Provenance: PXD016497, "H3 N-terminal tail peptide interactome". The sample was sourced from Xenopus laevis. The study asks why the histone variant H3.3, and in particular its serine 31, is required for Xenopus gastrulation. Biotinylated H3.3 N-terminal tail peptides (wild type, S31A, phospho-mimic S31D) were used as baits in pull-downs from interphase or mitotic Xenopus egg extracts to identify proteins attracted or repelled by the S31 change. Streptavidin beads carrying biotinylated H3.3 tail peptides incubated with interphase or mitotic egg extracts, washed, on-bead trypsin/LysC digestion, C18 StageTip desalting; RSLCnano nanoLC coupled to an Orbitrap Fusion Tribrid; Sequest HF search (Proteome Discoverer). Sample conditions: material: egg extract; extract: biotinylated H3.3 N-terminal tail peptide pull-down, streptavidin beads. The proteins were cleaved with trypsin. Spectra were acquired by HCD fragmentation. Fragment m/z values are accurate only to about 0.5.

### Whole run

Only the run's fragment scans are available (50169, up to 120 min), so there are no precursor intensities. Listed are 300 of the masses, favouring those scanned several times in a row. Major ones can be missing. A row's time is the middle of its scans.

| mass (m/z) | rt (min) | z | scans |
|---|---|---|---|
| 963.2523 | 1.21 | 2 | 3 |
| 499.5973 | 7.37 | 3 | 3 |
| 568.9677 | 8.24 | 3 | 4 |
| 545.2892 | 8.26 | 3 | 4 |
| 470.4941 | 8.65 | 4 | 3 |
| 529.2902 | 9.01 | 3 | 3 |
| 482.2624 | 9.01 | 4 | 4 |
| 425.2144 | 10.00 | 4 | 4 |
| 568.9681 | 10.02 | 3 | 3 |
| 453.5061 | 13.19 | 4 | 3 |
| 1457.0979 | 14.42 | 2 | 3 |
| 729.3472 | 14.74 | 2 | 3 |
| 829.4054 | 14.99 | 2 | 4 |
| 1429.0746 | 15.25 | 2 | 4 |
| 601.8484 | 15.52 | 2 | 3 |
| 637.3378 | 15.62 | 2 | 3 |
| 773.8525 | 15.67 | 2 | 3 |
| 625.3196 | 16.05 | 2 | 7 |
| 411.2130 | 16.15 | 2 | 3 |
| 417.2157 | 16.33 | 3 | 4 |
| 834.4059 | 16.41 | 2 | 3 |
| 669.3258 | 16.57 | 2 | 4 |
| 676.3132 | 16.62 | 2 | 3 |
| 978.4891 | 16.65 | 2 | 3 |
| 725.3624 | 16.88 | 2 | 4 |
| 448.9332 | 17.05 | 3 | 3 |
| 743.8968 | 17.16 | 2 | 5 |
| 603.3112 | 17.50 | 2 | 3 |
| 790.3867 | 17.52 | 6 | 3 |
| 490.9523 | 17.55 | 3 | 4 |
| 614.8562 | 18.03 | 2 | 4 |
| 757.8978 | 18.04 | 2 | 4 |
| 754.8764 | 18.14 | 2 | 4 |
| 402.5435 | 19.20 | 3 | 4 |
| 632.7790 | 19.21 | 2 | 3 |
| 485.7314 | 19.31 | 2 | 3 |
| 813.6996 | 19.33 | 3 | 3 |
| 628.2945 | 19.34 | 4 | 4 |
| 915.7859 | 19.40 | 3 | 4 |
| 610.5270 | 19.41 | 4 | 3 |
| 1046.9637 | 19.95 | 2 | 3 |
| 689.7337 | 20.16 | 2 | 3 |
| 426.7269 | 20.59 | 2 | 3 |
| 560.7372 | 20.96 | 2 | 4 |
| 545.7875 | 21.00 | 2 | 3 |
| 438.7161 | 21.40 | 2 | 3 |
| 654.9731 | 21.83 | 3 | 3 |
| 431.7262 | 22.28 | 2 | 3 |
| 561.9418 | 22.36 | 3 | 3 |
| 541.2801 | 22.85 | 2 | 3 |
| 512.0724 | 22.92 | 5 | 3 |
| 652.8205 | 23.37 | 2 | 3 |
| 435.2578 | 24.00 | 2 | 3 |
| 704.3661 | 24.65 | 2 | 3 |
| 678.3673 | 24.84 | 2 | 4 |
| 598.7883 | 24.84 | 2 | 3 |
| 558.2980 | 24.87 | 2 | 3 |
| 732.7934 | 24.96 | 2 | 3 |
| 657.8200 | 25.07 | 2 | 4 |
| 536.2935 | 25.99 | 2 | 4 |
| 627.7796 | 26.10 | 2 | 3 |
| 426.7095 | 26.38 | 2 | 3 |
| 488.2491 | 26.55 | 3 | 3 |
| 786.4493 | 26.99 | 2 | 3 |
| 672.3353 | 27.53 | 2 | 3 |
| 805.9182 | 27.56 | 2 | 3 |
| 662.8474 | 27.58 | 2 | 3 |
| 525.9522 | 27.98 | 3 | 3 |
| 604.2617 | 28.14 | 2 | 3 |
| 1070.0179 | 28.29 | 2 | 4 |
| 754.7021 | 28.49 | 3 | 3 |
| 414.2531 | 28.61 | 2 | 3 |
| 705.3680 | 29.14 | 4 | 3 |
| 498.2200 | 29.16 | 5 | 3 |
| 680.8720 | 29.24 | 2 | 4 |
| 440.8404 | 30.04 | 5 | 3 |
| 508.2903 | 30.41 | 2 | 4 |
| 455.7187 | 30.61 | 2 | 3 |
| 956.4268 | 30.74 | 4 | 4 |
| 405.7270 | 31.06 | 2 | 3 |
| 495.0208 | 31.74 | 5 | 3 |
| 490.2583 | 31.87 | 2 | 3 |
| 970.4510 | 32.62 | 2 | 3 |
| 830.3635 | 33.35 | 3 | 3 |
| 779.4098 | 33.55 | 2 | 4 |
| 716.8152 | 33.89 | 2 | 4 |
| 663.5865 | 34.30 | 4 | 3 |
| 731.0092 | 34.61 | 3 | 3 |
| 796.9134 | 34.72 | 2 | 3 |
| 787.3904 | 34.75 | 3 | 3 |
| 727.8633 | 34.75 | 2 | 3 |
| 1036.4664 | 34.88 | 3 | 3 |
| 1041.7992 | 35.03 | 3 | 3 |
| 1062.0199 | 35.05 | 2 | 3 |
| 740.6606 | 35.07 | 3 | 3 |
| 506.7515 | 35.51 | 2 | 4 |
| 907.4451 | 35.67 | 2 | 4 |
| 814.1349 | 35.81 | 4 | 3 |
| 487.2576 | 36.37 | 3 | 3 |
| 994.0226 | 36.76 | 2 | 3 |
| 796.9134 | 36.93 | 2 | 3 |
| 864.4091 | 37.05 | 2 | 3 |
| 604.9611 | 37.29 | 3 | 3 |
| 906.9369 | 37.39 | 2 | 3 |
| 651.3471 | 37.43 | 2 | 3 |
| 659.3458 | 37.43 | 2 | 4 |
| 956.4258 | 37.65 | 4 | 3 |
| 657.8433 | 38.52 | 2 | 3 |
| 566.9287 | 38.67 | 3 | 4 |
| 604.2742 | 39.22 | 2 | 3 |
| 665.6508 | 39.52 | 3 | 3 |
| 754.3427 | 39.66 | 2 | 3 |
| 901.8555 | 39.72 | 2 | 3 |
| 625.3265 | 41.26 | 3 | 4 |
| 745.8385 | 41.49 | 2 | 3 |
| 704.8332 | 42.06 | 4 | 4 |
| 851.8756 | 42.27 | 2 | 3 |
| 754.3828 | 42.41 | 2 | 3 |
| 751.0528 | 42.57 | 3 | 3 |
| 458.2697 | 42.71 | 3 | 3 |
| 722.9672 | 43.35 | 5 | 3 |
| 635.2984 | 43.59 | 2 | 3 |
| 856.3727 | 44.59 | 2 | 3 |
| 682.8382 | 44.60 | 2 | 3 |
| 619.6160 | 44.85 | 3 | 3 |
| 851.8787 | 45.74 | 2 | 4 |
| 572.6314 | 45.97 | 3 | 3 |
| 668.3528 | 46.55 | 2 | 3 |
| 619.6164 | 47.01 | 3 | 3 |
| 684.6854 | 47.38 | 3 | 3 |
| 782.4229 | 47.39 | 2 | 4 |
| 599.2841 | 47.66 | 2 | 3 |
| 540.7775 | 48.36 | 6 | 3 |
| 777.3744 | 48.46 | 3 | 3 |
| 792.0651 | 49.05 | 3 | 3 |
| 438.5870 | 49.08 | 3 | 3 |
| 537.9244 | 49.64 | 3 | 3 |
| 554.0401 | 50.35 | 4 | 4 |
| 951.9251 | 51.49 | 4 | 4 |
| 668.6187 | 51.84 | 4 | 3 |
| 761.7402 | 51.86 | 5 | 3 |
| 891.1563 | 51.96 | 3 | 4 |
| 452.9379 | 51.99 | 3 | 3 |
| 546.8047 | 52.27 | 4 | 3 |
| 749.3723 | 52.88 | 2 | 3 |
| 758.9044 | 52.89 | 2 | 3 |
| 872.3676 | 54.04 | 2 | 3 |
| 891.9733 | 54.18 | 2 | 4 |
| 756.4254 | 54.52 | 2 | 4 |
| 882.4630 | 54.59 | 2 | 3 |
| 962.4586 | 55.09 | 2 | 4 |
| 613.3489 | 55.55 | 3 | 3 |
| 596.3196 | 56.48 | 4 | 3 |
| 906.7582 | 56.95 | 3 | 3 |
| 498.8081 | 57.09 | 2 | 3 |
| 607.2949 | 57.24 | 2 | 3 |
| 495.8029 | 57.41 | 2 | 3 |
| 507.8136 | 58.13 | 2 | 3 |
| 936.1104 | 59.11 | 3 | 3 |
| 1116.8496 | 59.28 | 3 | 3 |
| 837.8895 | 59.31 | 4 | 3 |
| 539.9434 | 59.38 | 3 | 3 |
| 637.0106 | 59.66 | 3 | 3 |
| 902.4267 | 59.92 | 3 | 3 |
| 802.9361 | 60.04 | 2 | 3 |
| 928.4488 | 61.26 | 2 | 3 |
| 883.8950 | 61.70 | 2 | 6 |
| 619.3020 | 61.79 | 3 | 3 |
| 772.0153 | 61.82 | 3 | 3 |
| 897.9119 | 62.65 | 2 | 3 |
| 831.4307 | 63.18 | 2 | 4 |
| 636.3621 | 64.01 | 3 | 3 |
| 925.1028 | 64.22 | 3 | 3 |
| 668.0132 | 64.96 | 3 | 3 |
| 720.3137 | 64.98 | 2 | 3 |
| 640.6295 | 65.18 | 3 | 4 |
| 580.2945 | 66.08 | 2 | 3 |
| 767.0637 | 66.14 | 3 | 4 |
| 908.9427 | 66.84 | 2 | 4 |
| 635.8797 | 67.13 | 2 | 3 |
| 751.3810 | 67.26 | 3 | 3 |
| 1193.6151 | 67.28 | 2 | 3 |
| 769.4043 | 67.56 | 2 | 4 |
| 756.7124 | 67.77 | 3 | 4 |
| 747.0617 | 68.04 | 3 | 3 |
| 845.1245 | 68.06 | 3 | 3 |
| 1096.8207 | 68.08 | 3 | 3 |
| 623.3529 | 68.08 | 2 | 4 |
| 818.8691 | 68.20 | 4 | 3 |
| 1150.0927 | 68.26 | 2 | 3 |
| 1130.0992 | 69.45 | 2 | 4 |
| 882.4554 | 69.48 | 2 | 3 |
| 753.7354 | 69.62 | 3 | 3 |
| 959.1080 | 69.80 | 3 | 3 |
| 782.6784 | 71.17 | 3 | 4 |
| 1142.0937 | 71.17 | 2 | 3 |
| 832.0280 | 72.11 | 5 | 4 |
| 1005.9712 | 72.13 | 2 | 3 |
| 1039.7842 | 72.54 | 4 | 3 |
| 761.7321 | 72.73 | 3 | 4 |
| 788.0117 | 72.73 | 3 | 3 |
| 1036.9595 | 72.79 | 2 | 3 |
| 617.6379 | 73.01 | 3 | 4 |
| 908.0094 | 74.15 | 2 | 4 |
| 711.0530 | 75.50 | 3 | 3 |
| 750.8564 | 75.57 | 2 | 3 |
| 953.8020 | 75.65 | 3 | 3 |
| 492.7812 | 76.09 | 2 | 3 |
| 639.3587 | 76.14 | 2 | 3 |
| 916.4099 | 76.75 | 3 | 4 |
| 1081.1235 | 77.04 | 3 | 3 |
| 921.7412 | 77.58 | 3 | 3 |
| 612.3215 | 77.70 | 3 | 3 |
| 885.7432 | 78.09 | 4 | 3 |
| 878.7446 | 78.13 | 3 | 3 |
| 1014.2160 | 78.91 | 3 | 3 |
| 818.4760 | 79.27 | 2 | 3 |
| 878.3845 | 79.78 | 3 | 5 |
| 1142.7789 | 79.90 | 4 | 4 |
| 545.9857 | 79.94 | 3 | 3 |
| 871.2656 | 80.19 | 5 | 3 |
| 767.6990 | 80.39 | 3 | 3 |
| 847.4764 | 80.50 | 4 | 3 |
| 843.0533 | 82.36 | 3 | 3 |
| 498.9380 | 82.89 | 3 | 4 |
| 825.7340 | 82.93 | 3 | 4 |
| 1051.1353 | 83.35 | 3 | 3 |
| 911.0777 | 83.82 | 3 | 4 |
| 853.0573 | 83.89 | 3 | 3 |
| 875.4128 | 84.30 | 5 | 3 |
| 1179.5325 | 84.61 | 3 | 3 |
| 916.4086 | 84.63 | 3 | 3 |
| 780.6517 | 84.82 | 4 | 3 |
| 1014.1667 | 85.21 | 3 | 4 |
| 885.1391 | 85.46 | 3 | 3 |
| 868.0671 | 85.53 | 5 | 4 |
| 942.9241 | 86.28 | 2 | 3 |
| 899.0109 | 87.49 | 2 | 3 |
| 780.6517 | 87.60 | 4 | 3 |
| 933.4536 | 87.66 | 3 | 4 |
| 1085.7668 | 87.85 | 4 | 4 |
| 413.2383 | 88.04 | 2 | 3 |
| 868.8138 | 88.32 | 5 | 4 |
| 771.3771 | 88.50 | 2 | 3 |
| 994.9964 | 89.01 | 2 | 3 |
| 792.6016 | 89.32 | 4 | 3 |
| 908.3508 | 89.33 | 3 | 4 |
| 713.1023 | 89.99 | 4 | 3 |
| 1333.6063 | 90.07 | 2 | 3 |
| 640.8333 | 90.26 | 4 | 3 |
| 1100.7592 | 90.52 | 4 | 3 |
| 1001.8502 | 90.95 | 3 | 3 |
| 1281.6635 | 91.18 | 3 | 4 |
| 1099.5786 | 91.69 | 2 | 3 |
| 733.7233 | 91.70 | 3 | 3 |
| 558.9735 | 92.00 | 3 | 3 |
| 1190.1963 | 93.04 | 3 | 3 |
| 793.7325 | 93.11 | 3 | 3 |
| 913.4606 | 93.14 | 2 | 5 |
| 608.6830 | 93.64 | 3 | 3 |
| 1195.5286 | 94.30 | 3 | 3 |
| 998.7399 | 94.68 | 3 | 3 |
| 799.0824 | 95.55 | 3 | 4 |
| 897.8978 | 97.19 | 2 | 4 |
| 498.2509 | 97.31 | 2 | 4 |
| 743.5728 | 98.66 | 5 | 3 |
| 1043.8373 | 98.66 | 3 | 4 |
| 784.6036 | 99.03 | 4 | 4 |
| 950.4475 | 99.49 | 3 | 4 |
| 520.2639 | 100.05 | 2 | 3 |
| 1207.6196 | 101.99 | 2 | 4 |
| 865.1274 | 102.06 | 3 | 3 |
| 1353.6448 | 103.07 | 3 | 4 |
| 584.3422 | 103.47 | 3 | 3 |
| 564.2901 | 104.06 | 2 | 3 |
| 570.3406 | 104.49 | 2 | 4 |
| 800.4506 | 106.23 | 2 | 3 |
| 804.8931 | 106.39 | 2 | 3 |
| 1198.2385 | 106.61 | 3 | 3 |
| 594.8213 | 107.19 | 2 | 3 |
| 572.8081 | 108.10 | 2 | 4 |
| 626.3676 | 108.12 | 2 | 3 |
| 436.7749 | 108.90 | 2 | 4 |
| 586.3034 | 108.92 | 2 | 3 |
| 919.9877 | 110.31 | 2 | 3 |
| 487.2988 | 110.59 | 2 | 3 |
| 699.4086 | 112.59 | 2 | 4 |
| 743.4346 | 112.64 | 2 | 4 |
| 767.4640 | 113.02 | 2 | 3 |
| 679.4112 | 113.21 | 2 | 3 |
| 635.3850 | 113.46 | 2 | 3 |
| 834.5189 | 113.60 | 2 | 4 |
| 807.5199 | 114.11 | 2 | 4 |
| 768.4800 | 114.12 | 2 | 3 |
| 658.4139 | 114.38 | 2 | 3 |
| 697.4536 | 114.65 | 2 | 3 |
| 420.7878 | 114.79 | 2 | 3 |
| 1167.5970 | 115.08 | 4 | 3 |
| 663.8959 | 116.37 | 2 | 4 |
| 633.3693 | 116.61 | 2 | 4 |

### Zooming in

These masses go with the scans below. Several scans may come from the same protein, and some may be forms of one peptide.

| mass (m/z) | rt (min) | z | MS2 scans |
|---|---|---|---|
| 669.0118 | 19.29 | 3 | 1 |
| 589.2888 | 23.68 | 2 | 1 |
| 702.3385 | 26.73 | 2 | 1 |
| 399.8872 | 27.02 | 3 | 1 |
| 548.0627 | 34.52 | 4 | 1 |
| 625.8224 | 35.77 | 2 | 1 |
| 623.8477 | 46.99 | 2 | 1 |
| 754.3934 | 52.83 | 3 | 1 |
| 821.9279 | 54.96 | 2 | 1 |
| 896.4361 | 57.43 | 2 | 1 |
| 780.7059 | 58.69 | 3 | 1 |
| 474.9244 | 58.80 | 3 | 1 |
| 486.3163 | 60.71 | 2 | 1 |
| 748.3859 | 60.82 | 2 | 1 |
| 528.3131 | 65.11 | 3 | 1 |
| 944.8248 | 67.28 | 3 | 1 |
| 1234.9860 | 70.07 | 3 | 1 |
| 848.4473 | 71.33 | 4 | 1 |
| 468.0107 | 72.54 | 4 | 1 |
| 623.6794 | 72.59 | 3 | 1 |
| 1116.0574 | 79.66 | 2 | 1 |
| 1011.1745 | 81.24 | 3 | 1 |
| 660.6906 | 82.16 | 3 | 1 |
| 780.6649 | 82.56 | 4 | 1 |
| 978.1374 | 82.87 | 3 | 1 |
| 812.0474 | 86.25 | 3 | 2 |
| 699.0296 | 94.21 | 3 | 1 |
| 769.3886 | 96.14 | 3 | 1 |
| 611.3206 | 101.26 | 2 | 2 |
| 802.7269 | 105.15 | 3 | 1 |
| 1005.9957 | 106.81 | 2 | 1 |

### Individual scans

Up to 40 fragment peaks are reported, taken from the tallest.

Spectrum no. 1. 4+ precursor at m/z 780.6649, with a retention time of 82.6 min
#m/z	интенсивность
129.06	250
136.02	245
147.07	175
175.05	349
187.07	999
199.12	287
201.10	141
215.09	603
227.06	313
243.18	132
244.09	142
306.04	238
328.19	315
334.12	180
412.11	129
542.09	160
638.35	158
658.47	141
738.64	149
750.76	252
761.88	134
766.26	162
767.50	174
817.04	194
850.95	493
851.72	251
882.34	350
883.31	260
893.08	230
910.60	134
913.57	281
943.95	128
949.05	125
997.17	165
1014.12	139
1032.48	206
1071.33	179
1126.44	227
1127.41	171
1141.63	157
Possible sequences:
- TIILEPGKEILQGDIGCNVEDPYKTFVK (good, 90%)
Protein: Cofilin-1-A (cfl1-a, P45695)
Annotation:
y1	147.07
y7	882.34
y9	1126.44
y16²⁺	893.08
y17³⁺	638.35
y23³⁺	850.95
b2	215.09
b3	328.19
b6²⁺	334.12
y1-H2O	129.06
a2	187.07
immonium Y	136.02
y9 M+1	1127.41

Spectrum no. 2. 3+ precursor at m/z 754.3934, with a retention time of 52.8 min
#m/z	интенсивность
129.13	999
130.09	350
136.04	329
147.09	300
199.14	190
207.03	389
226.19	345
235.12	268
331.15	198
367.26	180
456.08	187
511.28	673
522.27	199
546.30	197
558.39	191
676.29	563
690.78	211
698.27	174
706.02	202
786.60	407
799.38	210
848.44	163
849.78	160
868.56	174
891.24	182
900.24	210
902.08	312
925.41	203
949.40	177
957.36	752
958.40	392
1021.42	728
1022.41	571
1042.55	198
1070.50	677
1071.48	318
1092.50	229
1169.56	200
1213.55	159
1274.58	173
Possible sequences:
- IISREVSDGIVAPGYEDEALK (good, 90%)
Protein: Bifunctional purine biosynthesis protein ATIC (atic.L, Q3KQ54)
Annotation:
y1	147.09
y3	331.15
y9	1021.42
y9²⁺	511.28
y10	1092.50
b6	698.27
b8	900.24
b9	957.36
b10	1070.50
b11	1169.56
y1-H2O	129.13
a2	199.14
immonium Y	136.04
b9 M+1	958.40
y9 M+1	1022.41
b10 M+1	1071.48

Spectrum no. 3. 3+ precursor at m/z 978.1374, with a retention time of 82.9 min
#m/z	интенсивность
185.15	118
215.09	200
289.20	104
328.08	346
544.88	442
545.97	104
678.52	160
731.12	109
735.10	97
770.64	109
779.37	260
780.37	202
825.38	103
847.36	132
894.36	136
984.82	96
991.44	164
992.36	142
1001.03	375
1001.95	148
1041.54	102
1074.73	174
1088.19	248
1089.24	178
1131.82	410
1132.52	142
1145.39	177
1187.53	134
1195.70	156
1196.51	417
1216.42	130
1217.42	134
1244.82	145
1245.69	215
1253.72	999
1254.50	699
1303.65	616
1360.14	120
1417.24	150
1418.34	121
Possible sequences:
- VDLVDENFSELRGEIAGPPDTPYEGGR (firm, 99%)
Protein: Ubiquitin-conjugating enzyme E2 K (ube2k.S, Q8AVM8)
Annotation:
y3	289.20
y6	678.52
y7	779.37
y8	894.36
y9	991.44
y10²⁺	544.88
y11	1145.39
y12	1216.42
y19²⁺	1001.03
y20²⁺	1074.73
y21²⁺	1131.82
y22²⁺	1196.51
y23²⁺	1253.72
y25²⁺	1360.14
y26²⁺	1417.24
b2	215.09
b3	328.08
y22-NH3²⁺ or y22-H2O²⁺	1187.53

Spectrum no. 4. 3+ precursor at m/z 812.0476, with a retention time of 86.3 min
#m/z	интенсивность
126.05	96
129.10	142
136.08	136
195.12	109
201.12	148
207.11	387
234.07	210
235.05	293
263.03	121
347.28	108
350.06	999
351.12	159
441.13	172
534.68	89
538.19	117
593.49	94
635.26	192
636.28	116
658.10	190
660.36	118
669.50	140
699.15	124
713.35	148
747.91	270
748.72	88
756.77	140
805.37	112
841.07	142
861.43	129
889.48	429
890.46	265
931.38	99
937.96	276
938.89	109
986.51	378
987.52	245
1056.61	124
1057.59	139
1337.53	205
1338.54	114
Possible sequences:
- SFDIPPPPMDPDHDYYSIISK (firm, 99%)
Protein: a variant or close relative of Phosphoglycerate mutase (pgam1.S, Q6AZP8)
Annotation:
y2	234.07
y3	347.28
y11	1337.53
y11²⁺	669.50
y14²⁺	841.07
y15²⁺	889.48
y15³⁺	593.49
y16²⁺	937.96
y17²⁺	986.51
y17³⁺	658.10
b2	235.05
b3	350.06
y1-H2O	129.10
y11-H2O²⁺	660.36
a2	207.11
immonium Y	136.08
b3 M+1	351.12
y11 M+1	1338.54

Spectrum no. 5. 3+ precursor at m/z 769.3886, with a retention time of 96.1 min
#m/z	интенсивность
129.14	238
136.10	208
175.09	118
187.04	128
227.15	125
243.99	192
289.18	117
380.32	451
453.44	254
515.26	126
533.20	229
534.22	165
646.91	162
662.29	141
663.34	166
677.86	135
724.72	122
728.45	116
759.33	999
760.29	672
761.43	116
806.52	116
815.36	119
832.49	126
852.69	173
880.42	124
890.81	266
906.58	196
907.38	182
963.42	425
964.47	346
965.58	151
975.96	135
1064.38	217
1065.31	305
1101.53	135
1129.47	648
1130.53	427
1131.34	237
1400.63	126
Possible sequences:
- DAGLSVRDVSEITGFPEMLGGR (firm, 99%)
Protein: Bifunctional purine biosynthesis protein ATIC (atic.L, Q3KQ54)
Annotation:
y1	175.09
y3	289.18
y5	533.20
y6	662.29
y7	759.33
y7²⁺	380.32
y8	906.58
y9	963.42
y10	1064.38
y18²⁺	975.96
b2	187.04
b3	243.99
b11	1129.47
b14	1400.63
b13-H2O²⁺	663.34
y5-H2O or a6	515.26
b11 M+1	1130.53

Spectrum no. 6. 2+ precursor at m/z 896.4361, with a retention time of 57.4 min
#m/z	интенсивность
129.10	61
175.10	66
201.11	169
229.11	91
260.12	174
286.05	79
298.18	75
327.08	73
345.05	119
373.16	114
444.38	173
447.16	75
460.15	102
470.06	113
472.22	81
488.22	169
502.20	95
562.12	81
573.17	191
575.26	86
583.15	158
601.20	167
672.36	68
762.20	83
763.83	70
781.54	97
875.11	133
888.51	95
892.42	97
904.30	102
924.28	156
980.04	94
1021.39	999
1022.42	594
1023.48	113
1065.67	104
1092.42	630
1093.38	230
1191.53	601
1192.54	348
Compared with scan 2, the neutral mass is about 469.30 Da lighter. Shared peaks include scan 2's y9 and y10. Moved by the same mass: scan 2's b6 to 229.11 (b2 here), b9 to 488.22 (b5 here), b10 to 601.20 (b6 here).
Possible sequences:
- EVSDGIVAPGYEDEALK (firm, 99%)
Protein: Bifunctional purine biosynthesis protein ATIC (atic.L, Q3KQ54)
Annotation:
y2	260.12
y4	460.15
y5	575.26
y8	924.28
y9	1021.39
y10	1092.42
y11	1191.53
b2	229.11
b5	488.22
b6	601.20
y1-H2O	129.10
y9-H2O²⁺	502.20
b3-H2O	298.18
b5-H2O	470.06
b6-H2O	583.15
a2	201.11
a6	573.17
y9 M+1	1022.42
y10 M+1	1093.38
y11 M+1	1192.54

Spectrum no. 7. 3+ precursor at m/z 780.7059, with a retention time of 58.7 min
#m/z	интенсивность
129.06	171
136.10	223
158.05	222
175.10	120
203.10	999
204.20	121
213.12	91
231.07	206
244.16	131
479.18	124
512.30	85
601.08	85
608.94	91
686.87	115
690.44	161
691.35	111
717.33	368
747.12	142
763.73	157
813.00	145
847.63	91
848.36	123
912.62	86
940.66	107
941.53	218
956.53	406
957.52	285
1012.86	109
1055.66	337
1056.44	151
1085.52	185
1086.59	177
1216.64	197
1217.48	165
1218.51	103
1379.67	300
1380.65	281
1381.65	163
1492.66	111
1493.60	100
Possible sequences:
- MVDNGEAMIYMEPEKQVISR (firm, 99%)
Protein: Leucine--tRNA ligase, cytoplasmic (lars1.L, Q6AX83)
Annotation:
y1	175.10
y8	956.53
y9	1085.52
y10	1216.64
y11	1379.67
y11²⁺	690.44
y12	1492.66
y12²⁺	747.12
y15²⁺	912.62
y18²⁺	1055.66
b2	231.07
b7	717.33
y1-NH3	158.05
y2-H2O	244.16
b2-H2O	213.12
a2	203.10
y10²⁺ or y15³⁺	608.94
b8 or y14²⁺	848.36
immonium Y	136.10
y8 M+1	957.52
y10 M+1	1217.48
y11 M+1	1380.65
y12 M+1	1493.60

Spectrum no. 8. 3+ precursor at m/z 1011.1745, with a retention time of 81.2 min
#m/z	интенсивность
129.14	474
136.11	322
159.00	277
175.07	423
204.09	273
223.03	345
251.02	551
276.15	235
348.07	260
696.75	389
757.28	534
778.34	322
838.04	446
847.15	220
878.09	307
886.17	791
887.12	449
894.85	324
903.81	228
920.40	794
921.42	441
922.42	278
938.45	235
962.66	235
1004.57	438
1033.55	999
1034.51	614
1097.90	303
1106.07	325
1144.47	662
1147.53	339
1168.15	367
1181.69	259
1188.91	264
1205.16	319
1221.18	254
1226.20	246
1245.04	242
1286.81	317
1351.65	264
Possible sequences: unassigned

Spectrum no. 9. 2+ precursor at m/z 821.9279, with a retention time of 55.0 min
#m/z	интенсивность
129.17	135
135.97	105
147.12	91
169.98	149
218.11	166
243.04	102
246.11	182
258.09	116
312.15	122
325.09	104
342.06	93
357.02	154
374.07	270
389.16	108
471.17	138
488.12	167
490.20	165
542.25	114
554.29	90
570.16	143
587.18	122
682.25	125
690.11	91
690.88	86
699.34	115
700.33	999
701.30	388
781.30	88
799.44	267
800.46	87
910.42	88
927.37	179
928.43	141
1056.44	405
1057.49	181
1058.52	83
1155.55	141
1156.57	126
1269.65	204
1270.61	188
Possible sequences:
- NMQNVEQVPLTLEK (firm, 99%)
Protein: a variant or close relative of Proteasome subunit beta (psmb1.S, Q7ZYL1)
Annotation:
y1	147.12
y3	389.16
y4	490.20
y6	700.33
y7	799.44
y8	927.37
y9	1056.44
y10	1155.55
y11	1269.65
b2	246.11
b3	374.07
b4	488.12
b5	587.18
y2-H2O	258.09
y6-H2O	682.25
y8-NH3	910.42
b3-NH3	357.02
b4-NH3	471.17
b5-NH3	570.16
a2	218.11
y12²⁺ or b6-NH3	699.34
y6 M+1	701.30
y7 M+1	800.46
y9 M+1	1057.49
y10 M+1	1156.57
y11 M+1	1270.61

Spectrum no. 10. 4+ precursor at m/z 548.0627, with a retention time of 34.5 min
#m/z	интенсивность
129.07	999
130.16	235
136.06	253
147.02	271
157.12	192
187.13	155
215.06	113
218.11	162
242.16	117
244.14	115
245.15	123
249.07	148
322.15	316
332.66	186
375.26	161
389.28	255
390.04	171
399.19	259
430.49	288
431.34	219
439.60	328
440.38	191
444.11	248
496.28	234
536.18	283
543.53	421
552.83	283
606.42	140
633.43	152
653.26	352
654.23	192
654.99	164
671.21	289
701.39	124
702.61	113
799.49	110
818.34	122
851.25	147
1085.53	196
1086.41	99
Possible sequences:
- RIEHLQTIIPSDTLKPEAK (firm, 99%)
Protein: Thimet oligopeptidase (thop1.S, A0A8J0U0W1)
Annotation:
y1	147.02
y2	218.11
y4	444.11
y10	1085.53
b2²⁺	136.06
b3	399.19
b4	536.18
b6²⁺	389.28
b7²⁺	439.60
b8²⁺	496.28
b9²⁺	552.83
a2	242.16
a1 or y1-H2O	129.07
y10 M+1	1086.41

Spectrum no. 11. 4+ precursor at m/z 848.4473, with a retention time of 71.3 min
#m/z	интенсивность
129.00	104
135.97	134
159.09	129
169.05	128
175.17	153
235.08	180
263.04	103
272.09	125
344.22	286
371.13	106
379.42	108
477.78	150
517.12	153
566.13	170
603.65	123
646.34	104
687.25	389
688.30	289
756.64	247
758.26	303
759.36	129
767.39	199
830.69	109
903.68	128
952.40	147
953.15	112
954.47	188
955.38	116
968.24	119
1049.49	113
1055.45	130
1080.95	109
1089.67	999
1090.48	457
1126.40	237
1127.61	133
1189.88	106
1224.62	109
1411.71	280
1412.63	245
Possible sequences:
- TTSVQPGLGTASLPFQSGLHPATSTPVAPSQSIR (good, 90%)
Protein: Nuclear pore complex protein Nup214 (nup214.L, Q9PVZ2)
Annotation:
y6	687.25
y6²⁺	344.22
y7	758.26
y9	954.47
y9²⁺	477.78
y10	1055.45
y14	1411.71
y18²⁺	903.68
y21²⁺	1089.67
y23²⁺	1189.88
b5	517.12
b3-H2O	272.09
b4-H2O	371.13
y21-NH3²⁺ or y21-H2O²⁺	1080.95
y7 M+1	759.36
y9 M+1	955.38
y14 M+1	1412.63

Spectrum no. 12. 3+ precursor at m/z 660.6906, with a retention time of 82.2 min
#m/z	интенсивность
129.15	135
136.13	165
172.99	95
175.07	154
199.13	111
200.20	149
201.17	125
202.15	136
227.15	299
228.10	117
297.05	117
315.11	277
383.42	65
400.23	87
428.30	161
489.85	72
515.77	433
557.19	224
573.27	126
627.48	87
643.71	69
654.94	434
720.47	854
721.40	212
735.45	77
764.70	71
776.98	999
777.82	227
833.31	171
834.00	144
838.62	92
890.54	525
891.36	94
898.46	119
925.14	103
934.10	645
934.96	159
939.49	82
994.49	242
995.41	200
Possible sequences:
- ISNLLMYDAVTSDILRR (firm, 99%)
Protein: Translation initiation factor eIF2B subunit epsilon (eif2b5.S, A0A974CRK6)
Annotation:
y1	175.07
y4	557.19
y9²⁺	515.77
y10²⁺	573.27
y12²⁺	720.47
y13²⁺	776.98
y14²⁺	833.31
y15²⁺	890.54
y16²⁺	934.10
b3	315.11
b4	428.30
y16-H2O²⁺	925.14
b3-H2O	297.05
a2	172.99
a4	400.23
immonium Y	136.13

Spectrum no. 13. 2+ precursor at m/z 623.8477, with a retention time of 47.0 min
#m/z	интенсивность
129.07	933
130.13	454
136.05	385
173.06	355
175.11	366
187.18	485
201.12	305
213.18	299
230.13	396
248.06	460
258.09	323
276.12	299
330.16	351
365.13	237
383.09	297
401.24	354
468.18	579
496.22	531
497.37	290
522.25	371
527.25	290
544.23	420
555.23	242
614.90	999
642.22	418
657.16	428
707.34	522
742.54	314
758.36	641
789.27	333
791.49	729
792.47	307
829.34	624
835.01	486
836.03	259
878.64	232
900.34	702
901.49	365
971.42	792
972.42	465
Possible sequences:
- QFAAATIQAIGR (firm, 99%)
Protein: AP-3 complex subunit beta (ap3b1.L, Q52KY5)
Annotation:
y1	175.11
y5	544.23
y6	657.16
y7	758.36
y8	829.34
y9	900.34
y10	971.42
b2	276.12
y5-NH3	527.25
b2-H2O	258.09
a2	248.06
precursor-H2O²⁺	614.90
y9 M+1	901.49
y10 M+1	972.42

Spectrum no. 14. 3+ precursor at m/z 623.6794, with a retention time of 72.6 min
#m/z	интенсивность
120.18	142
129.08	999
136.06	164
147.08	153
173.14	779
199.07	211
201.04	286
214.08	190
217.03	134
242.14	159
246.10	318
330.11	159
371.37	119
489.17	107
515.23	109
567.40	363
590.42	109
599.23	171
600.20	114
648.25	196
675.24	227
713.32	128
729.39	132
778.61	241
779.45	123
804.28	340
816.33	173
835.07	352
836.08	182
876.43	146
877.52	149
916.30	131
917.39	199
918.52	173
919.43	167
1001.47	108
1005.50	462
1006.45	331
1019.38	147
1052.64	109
Possible sequences:
- SILDFLQHVSPSKEIR (good, 90%)
Protein: Thimet oligopeptidase (thop1.S, A0A8J0U0W1)
Annotation:
y6	729.39
y7	816.33
y9	1052.64
y13²⁺	778.61
y14²⁺	835.07
b2	201.04
a2	173.14
immonium F	120.18

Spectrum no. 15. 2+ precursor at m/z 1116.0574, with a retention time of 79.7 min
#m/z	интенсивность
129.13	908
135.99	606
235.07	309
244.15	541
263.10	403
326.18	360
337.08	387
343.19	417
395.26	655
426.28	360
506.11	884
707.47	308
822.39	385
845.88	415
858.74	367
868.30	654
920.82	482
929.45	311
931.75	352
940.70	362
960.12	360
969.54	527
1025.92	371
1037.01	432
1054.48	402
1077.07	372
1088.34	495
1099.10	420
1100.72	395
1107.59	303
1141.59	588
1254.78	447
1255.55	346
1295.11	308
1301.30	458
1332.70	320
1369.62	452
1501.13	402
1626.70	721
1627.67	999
Possible sequences:
- VYDQVGSLDLSSVTYENTLK (good, 90%)
Protein: Thimet oligopeptidase (thop1.S, A0A8J0U0W1)
Annotation:
y7	868.30
y9	1054.48
y10	1141.59
y11	1254.78
y12	1369.62
y15	1626.70
b2	263.10
b4	506.11
b15	1627.67
y1-H2O	129.13
a2	235.07
immonium Y	135.99

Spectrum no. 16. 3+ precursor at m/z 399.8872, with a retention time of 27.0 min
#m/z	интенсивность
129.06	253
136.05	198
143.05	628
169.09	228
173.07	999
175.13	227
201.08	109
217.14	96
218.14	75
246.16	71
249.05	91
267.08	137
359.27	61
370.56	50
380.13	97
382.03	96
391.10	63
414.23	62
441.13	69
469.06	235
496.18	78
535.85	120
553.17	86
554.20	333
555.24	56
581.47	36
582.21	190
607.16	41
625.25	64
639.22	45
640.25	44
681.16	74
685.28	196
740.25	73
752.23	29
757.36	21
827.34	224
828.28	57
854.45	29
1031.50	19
Possible sequences:
- SLGLSDEHIVK (firm, 99%)
Protein: Leucine--tRNA ligase, cytoplasmic (lars1.L, Q6AX83)
Annotation:
y2	246.16
y3	359.27
y4	496.18
y4²⁺	249.05
y5	625.25
y6	740.25
y6²⁺	370.56
y7	827.34
y7²⁺	414.23
b2	201.08
y1-H2O	129.06
a2	173.07
y7 M+1	828.28

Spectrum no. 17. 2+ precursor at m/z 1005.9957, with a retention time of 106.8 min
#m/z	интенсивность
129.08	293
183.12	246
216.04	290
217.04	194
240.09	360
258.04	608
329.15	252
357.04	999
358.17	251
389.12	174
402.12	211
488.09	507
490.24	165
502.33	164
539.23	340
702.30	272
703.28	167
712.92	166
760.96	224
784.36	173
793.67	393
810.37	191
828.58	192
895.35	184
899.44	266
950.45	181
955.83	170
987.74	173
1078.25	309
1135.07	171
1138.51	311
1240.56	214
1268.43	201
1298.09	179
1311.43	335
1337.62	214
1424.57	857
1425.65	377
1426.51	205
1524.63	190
Possible sequences:
- (ac)-ASGVMVSDDVIKVFNEMK (good, 90%)
Protein: Cofilin-1-A (cfl1-a, P45695)
Annotation:
y7	895.35
y11	1337.62
y12	1424.57
y12²⁺	712.92
b3	258.04
b4	357.04
b5	488.09
y1-H2O	129.08
y3-H2O	389.12
b3-H2O	240.09
a4	329.15
b4 M+1	358.17
y12 M+1	1425.65

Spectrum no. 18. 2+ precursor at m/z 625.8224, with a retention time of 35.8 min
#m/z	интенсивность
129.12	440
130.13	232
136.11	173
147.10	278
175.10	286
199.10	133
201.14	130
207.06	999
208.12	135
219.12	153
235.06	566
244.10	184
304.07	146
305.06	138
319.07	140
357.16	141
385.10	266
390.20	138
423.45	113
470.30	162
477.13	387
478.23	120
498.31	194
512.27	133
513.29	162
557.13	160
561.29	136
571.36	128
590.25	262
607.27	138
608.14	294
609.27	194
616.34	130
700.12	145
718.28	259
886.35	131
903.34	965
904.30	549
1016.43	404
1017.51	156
Possible sequences:
- SFIGQQLSAGDK (firm, 99%)
Protein: EF-hand calcium-binding domain-containing protein 7 (XELAEV_18022995mg, A0A974D485)
Annotation:
y1	147.10
y3	319.07
y4	390.20
y5	477.13
y6	590.25
y7	718.28
y9	903.34
y10	1016.43
b2	235.06
y1-H2O	129.12
y2-H2O	244.10
y9-NH3	886.35
a2	207.06
y5 M+1	478.23
y9 M+1	904.30
y10 M+1	1017.51

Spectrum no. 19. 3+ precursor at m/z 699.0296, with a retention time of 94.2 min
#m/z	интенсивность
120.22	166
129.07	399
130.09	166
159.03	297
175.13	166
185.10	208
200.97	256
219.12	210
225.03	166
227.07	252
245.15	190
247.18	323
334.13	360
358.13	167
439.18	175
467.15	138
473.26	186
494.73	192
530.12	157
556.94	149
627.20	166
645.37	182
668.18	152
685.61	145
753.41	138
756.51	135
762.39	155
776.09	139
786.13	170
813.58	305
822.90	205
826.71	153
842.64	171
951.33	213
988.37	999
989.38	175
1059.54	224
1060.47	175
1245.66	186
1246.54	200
Possible sequences:
- EDLVFVFWAPEEASLKSK (good, 90%)
Protein: Cofilin-1-A (cfl1-a, P45695) (or a close relative)
Annotation:
y7	762.39
y9	988.37
y9²⁺	494.73
y10	1059.54
y10²⁺	530.12
y11	1245.66
b2	245.15
b3	358.13
y1-H2O	129.07
b2-H2O	227.07
b4-H2O	439.18
immonium W	159.03
y9 M+1	989.38
y10 M+1	1060.47

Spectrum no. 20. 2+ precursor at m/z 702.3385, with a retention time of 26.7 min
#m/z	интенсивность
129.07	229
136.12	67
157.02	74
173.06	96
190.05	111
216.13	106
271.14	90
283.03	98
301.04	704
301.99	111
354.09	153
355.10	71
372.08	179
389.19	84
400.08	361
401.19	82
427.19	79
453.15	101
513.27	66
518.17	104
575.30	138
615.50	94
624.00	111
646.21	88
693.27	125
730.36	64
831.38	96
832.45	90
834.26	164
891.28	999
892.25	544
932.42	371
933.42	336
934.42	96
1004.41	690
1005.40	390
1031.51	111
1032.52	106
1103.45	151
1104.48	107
Possible sequences:
- DGQVIGMGAGQQSR (firm, 99%)
Protein: Bifunctional purine biosynthesis protein ATIC (atic.L, Q3KQ54)
Annotation:
y4	518.17
y5	575.30
y6	646.21
y8	834.26
y9	891.28
y10	1004.41
y11	1103.45
b2	173.06
b3	301.04
b4	400.08
b5	513.27
y1-H2O	157.02
b3-H2O	283.03
a8	730.36
a4 or y3-H2O	372.08
precursor-H2O²⁺	693.27
b4 M+1	401.19
y9 M+1	892.25
y10 M+1	1005.40
y11 M+1	1104.48

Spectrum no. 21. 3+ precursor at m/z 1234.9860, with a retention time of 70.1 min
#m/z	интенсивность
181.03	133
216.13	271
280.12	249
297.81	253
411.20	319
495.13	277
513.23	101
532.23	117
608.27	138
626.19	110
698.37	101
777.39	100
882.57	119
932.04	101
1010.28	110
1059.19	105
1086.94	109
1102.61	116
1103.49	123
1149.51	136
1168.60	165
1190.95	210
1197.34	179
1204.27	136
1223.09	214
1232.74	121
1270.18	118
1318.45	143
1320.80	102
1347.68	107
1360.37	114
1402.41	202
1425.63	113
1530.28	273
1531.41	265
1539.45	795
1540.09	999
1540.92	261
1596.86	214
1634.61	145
Possible sequences:
- SQPTVIPSQASVQPNRPFAVEAPQAPSSVSIASVQK (tentative, 60%)
- none of these (tentative, 40%)
Protein: Nuclear pore complex protein Nup214 (nup214.L, Q9PVZ2), if the peptide is right
Annotation:
y5	532.23
y11	1102.61
y23²⁺	1190.95
y26²⁺	1347.68
y30²⁺	1539.45
b2	216.13
b5	513.23
b6	626.19
b5-H2O	495.13
b6-H2O	608.27
b30²⁺ or y30-H2O²⁺	1530.28

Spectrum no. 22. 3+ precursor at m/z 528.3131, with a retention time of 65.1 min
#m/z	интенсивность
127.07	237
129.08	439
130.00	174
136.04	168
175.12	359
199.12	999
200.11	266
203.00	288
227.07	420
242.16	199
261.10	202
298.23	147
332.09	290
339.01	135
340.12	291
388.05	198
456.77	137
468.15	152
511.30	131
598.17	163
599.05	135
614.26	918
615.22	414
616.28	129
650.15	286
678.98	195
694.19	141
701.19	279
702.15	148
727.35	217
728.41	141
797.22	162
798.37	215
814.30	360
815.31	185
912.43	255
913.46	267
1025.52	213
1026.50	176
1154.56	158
Possible sequences:
- IIAMELNALPELKK (firm, 99%)
Protein: Leucine--tRNA ligase, cytoplasmic (lars1.L, Q6AX83)
Annotation:
y3	388.05
y5	614.26
y6	727.35
y7	798.37
y8	912.43
y8²⁺	456.77
y9	1025.52
y10	1154.56
y12²⁺	678.98
b2	227.07
b3	298.23
b11²⁺	598.17
y1-H2O	129.08
a2	199.12
y5 M+1	615.22
y9 M+1	1026.50

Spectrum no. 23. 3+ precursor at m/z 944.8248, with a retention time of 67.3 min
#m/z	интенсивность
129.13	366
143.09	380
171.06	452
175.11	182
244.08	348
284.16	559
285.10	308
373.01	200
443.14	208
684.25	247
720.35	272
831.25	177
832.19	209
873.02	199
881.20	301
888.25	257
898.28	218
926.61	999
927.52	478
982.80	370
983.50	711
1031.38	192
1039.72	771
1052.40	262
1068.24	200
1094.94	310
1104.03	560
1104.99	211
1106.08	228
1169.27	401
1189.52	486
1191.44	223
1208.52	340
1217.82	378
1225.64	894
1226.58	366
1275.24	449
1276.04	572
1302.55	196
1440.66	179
Possible sequences:
- GILVNEEILGNQIHLHVTQEEYGAR (firm, 99%)
Protein: Translation initiation factor eIF2B subunit epsilon (eif2b5.S, A0A974CRK6)
Annotation:
y1	175.11
y9	1052.40
y10	1189.52
y11	1302.55
y12²⁺	720.35
y15²⁺	898.28
y16²⁺	926.61
y17²⁺	983.50
y18²⁺	1039.72
y19²⁺	1104.03
y21²⁺	1225.64
y22²⁺	1275.24
y23³⁺	888.25
b2	171.06
b3	284.16
a2	143.09
y14-H2O²⁺ or y14-NH3²⁺	832.19

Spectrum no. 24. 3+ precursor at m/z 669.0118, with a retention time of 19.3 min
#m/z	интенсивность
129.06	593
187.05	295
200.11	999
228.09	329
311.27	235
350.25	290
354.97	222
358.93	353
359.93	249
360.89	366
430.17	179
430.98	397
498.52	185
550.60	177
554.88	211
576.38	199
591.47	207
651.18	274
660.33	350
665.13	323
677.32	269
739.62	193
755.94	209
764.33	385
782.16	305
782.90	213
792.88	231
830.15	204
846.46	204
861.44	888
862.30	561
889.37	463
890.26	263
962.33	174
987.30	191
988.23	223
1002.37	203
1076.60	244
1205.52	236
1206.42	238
Possible sequences:
- NLTLTEKENTPSTLNSSR (firm, 99%)
Protein: ribonucleoside-diphosphate reductase (rrm2b.S, Q8AVY2)
Annotation:
y5	576.38
y6	677.32
y7	764.33
y8	861.44
y9	962.33
y10	1076.60
y11	1205.52
y14²⁺	782.16
y16²⁺	889.37
b2	228.09
b12²⁺	665.13
y6-NH3	660.33
a2	200.11
y8 M+1	862.30

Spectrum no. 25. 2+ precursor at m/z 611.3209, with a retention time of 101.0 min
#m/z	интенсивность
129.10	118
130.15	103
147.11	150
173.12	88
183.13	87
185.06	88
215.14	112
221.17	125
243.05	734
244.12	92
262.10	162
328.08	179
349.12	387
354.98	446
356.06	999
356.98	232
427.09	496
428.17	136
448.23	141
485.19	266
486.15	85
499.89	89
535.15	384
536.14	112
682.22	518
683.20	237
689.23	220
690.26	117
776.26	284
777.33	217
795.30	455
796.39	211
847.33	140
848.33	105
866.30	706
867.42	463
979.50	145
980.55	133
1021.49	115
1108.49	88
Possible sequences:
- (ac)-AEIALFSVSDK (firm, 99%)
Protein: Bifunctional purine biosynthesis protein ATIC (atic.L, Q3KQ54)
Annotation:
y1	147.11
y2	262.10
y3	349.12
y4	448.23
y5	535.15
y6	682.22
y7	795.30
y8	866.30
y9	979.50
y10	1108.49
b2	243.05
b3	356.06
b4	427.09
y1-H2O	129.10
a2	215.14
a3	328.08
b3 M+1	356.98
b4 M+1	428.17
y5 M+1	536.14
y6 M+1	683.20
y7 M+1	796.39
y8 M+1	867.42

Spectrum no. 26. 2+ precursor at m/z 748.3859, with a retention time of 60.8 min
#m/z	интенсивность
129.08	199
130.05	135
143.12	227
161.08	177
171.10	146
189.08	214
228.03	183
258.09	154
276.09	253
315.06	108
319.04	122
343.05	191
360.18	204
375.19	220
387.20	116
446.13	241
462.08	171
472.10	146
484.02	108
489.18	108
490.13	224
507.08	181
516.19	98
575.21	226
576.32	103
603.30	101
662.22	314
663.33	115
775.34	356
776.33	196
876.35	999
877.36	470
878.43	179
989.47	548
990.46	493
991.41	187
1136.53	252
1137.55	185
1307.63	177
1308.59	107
Possible sequences:
- STGNFLTLSEAVEK (firm, 99%)
Protein: Leucine--tRNA ligase, cytoplasmic (lars1.L, Q6AX83)
Annotation:
y2	276.09
y3	375.19
y4	446.13
y5	575.21
y6	662.22
y7	775.34
y8	876.35
y9	989.47
y10	1136.53
y12	1307.63
b2	189.08
b4	360.18
b5	507.08
y1-H2O	129.08
y2-H2O	258.09
b2-H2O	171.10
b3-H2O	228.03
b4-NH3	343.05
b5-H2O	489.18
b5-NH3	490.13
b6-NH3	603.30
a2	161.08
y5 M+1	576.32
y6 M+1	663.33
y7 M+1	776.33
y8 M+1	877.36
y10 M+1	1137.55
y12 M+1	1308.59

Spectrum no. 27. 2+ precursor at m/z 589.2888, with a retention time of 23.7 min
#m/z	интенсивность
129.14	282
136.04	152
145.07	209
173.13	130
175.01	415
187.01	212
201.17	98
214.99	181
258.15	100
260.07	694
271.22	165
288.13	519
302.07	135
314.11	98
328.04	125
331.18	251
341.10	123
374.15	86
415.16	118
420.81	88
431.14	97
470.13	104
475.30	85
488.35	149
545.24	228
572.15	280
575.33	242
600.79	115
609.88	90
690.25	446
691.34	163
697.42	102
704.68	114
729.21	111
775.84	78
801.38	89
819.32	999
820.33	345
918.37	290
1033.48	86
Possible sequences:
- SGDVEDSTVLR (firm, 99%)
Protein: Faf1-prov protein (faf1.S, Q7ZXB9)
Annotation:
y1	175.01
y2	288.13
y4	488.35
y5	575.33
y7	819.32
y8	918.37
y9	1033.48
b2	145.07
b3	260.07
y2-NH3	271.22
y7-H2O	801.38
b4-H2O	341.10
b5-H2O	470.13
a4	331.18
y6 or b7	690.25
y7 M+1	820.33

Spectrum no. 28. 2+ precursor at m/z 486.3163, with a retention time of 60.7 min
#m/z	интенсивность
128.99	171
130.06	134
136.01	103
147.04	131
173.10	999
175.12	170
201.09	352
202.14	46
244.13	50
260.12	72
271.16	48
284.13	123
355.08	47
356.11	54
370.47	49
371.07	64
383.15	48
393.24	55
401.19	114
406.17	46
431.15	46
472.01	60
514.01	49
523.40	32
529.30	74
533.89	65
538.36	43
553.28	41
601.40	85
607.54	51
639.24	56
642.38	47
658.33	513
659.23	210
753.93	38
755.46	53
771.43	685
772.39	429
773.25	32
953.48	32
Possible sequences:
- TVIGSILLR (firm, 99%)
Protein: AP-3 complex subunit beta (ap3b1.L, Q52KY5)
Annotation:
y1	175.12
y3	401.19
y5	601.40
y6	658.33
y7	771.43
b2	201.09
b4	371.07
y2-NH3	271.16
y3-H2O	383.15
b6-H2O	553.28
a2	173.10
y6 M+1	659.23
y7 M+1	772.39

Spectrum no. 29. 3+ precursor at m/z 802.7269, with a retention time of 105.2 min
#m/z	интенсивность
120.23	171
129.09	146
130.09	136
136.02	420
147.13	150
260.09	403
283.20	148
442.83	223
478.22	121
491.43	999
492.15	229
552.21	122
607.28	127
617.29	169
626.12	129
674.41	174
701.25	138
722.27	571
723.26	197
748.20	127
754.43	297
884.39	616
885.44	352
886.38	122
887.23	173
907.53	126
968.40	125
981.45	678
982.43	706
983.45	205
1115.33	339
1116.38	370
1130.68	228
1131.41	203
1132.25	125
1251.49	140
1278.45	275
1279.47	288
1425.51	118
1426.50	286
Possible sequences:
- FSEAEHWLDYFPPLAVEDLK (good, 90%)
Protein: Leucine--tRNA ligase, cytoplasmic (lars1.L, Q6AX83)
Annotation:
y1	147.13
y2	260.09
y6	674.41
y8	884.39
y8²⁺	442.83
y9	981.45
y9²⁺	491.43
b6	701.25
b7	887.23
b9	1115.33
b10	1278.45
b11	1425.51
b19²⁺	1130.68
y1-H2O	129.09
b8-H2O	982.43
immonium Y	136.02
y8 M+1	885.44
b8-H2O M+1	983.45

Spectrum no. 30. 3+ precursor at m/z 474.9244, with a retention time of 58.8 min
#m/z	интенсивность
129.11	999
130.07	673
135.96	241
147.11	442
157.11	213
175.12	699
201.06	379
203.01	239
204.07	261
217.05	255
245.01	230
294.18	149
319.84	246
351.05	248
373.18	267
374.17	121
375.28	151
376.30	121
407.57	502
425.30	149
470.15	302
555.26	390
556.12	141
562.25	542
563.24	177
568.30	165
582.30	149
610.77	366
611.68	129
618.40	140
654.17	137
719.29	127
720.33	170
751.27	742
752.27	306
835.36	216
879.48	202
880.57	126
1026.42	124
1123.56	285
Possible sequences:
- MAPPFKPVGFFGK (firm, 99%)
Protein: DBIRD complex subunit ZNF326 (znf326, A2RV70)
Annotation:
y1	147.11
y2	204.07
y3	351.05
y5	555.26
y6	654.17
y7	751.27
y8	879.48
y8³⁺	294.18
y9	1026.42
y10	1123.56
y10²⁺	562.25
y10³⁺	375.28
y11³⁺	407.57
b2	203.01
y1-H2O	129.11
a2	175.12
y11²⁺ or b11²⁺	610.77
y5 M+1	556.12
y7 M+1	752.27
y8 M+1	880.57

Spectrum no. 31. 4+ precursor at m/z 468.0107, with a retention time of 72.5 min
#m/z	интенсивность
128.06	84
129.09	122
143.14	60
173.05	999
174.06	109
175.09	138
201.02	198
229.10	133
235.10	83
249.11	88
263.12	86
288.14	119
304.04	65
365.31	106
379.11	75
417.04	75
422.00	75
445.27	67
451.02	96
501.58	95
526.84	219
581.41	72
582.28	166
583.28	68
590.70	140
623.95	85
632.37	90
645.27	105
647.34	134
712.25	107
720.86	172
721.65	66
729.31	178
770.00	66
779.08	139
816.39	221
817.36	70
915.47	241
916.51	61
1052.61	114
The same neutral mass as scan 14, at another charge and at about the same time. Shared peaks include scan 14's b2, y6, y7 and y9.
Possible sequences:
- SILDFLQHVSPSKEIR (firm, 99%)
Protein: Thimet oligopeptidase (thop1.S, A0A8J0U0W1)
Annotation:
y1	175.09
y2	288.14
y5	632.37
y6	729.31
y6²⁺	365.31
y7	816.39
y8	915.47
y9	1052.61
y9²⁺	526.84
y10²⁺	590.70
y11²⁺	647.34
y12²⁺	720.86
b2	201.02
a2	173.05
y10-NH3²⁺ or y10-H2O²⁺	582.28
y8 M+1	916.51

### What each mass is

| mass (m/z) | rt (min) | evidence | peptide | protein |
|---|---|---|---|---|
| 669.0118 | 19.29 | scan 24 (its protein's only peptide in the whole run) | NLTLTEKENTPSTLNSSR | rrm2b.S (rests on one peptide) |
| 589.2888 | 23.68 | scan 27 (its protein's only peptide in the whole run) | SGDVEDSTVLR | faf1.S (rests on one peptide) |
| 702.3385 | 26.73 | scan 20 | DGQVIGMGAGQQSR | atic.L |
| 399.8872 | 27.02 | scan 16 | SLGLSDEHIVK | lars1.L |
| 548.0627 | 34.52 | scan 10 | RIEHLQTIIPSDTLKPEAK | thop1.S |
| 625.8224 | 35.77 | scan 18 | SFIGQQLSAGDK | EF-hand calcium-binding domain-containing protein 7 (A0A974D485) |
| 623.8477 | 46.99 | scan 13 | QFAAATIQAIGR | ap3b1.L |
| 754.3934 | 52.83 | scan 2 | IISREVSDGIVAPGYEDEALK | atic.L |
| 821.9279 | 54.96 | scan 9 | NMQNVEQVPLTLEK | a variant or close relative of psmb1.S |
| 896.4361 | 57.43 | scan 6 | EVSDGIVAPGYEDEALK | atic.L |
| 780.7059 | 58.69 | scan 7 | MVDNGEAMIYMEPEKQVISR | lars1.L |
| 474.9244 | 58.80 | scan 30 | MAPPFKPVGFFGK | znf326 |
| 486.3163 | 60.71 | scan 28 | TVIGSILLR | ap3b1.L |
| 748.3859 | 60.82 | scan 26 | STGNFLTLSEAVEK | lars1.L |
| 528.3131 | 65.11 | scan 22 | IIAMELNALPELKK | lars1.L |
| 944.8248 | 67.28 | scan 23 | GILVNEEILGNQIHLHVTQEEYGAR | eif2b5.S |
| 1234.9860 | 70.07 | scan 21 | SQPTVIPSQASVQPNRPFAVEAPQAPSSVSIASVQK (uncertain) | nup214.L, if the peptide is right |
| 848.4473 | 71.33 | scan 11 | TTSVQPGLGTASLPFQSGLHPATSTPVAPSQSIR | nup214.L |
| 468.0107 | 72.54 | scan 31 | SILDFLQHVSPSKEIR | thop1.S |
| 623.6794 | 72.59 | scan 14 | SILDFLQHVSPSKEIR | thop1.S |
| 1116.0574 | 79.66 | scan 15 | VYDQVGSLDLSSVTYENTLK | thop1.S |
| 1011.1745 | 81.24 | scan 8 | unassigned | - |
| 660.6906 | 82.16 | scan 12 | ISNLLMYDAVTSDILRR | eif2b5.S |
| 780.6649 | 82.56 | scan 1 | TIILEPGKEILQGDIGCNVEDPYKTFVK | cfl1-a |
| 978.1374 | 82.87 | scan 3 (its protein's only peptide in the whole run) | VDLVDENFSELRGEIAGPPDTPYEGGR | ube2k.S (rests on one peptide) |
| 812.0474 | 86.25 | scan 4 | SFDIPPPPMDPDHDYYSIISK | a variant or close relative of pgam1.S |
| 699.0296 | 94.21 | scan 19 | EDLVFVFWAPEEASLKSK | cfl1-a (or a close relative) |
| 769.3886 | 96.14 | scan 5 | DAGLSVRDVSEITGFPEMLGGR | atic.L |
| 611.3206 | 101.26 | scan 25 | (ac)-AEIALFSVSDK | atic.L |
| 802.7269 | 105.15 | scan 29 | FSEAEHWLDYFPPLAVEDLK | lars1.L |
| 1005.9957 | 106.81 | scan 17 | (ac)-ASGVMVSDDVIKVFNEMK | cfl1-a |

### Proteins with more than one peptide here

- Scans 1, 17 and 19: 3 peptides of Cofilin-1-A (cfl1-a, P45695). These scans cover residues 2-19, 46-73 and 97-114 of its 168 residues. 1 of the peptides could also come from a close relative.
- Scans 2, 5, 6, 20 and 25: 5 peptides of Bifunctional purine biosynthesis protein ATIC (atic.L, Q3KQ54). These scans cover residues 2-12, 41-62, 330-350 and 436-449 of its 589 residues.
- Scans 7, 16, 22, 26 and 29: 5 peptides of Leucine--tRNA ligase, cytoplasmic (lars1.L, Q6AX83). These scans cover residues 165-195, 500-519, 722-735 and 973-986 of its 1178 residues.
- Scans 10, 14, 15 and 31: 3 peptides of Thimet oligopeptidase (thop1.S, A0A8J0U0W1). These scans cover residues 42-61, 75-90 and 116-134 of its 683 residues.
- Scans 12 and 23: 2 peptides of Translation initiation factor eIF2B subunit epsilon (eif2b5.S, A0A974CRK6). These scans cover residues 252-293 of its 697 residues.
- Scans 13 and 28: 2 peptides of AP-3 complex subunit beta (ap3b1.L, Q52KY5). These scans cover residues 432-443 and 1082-1090 of its 1099 residues.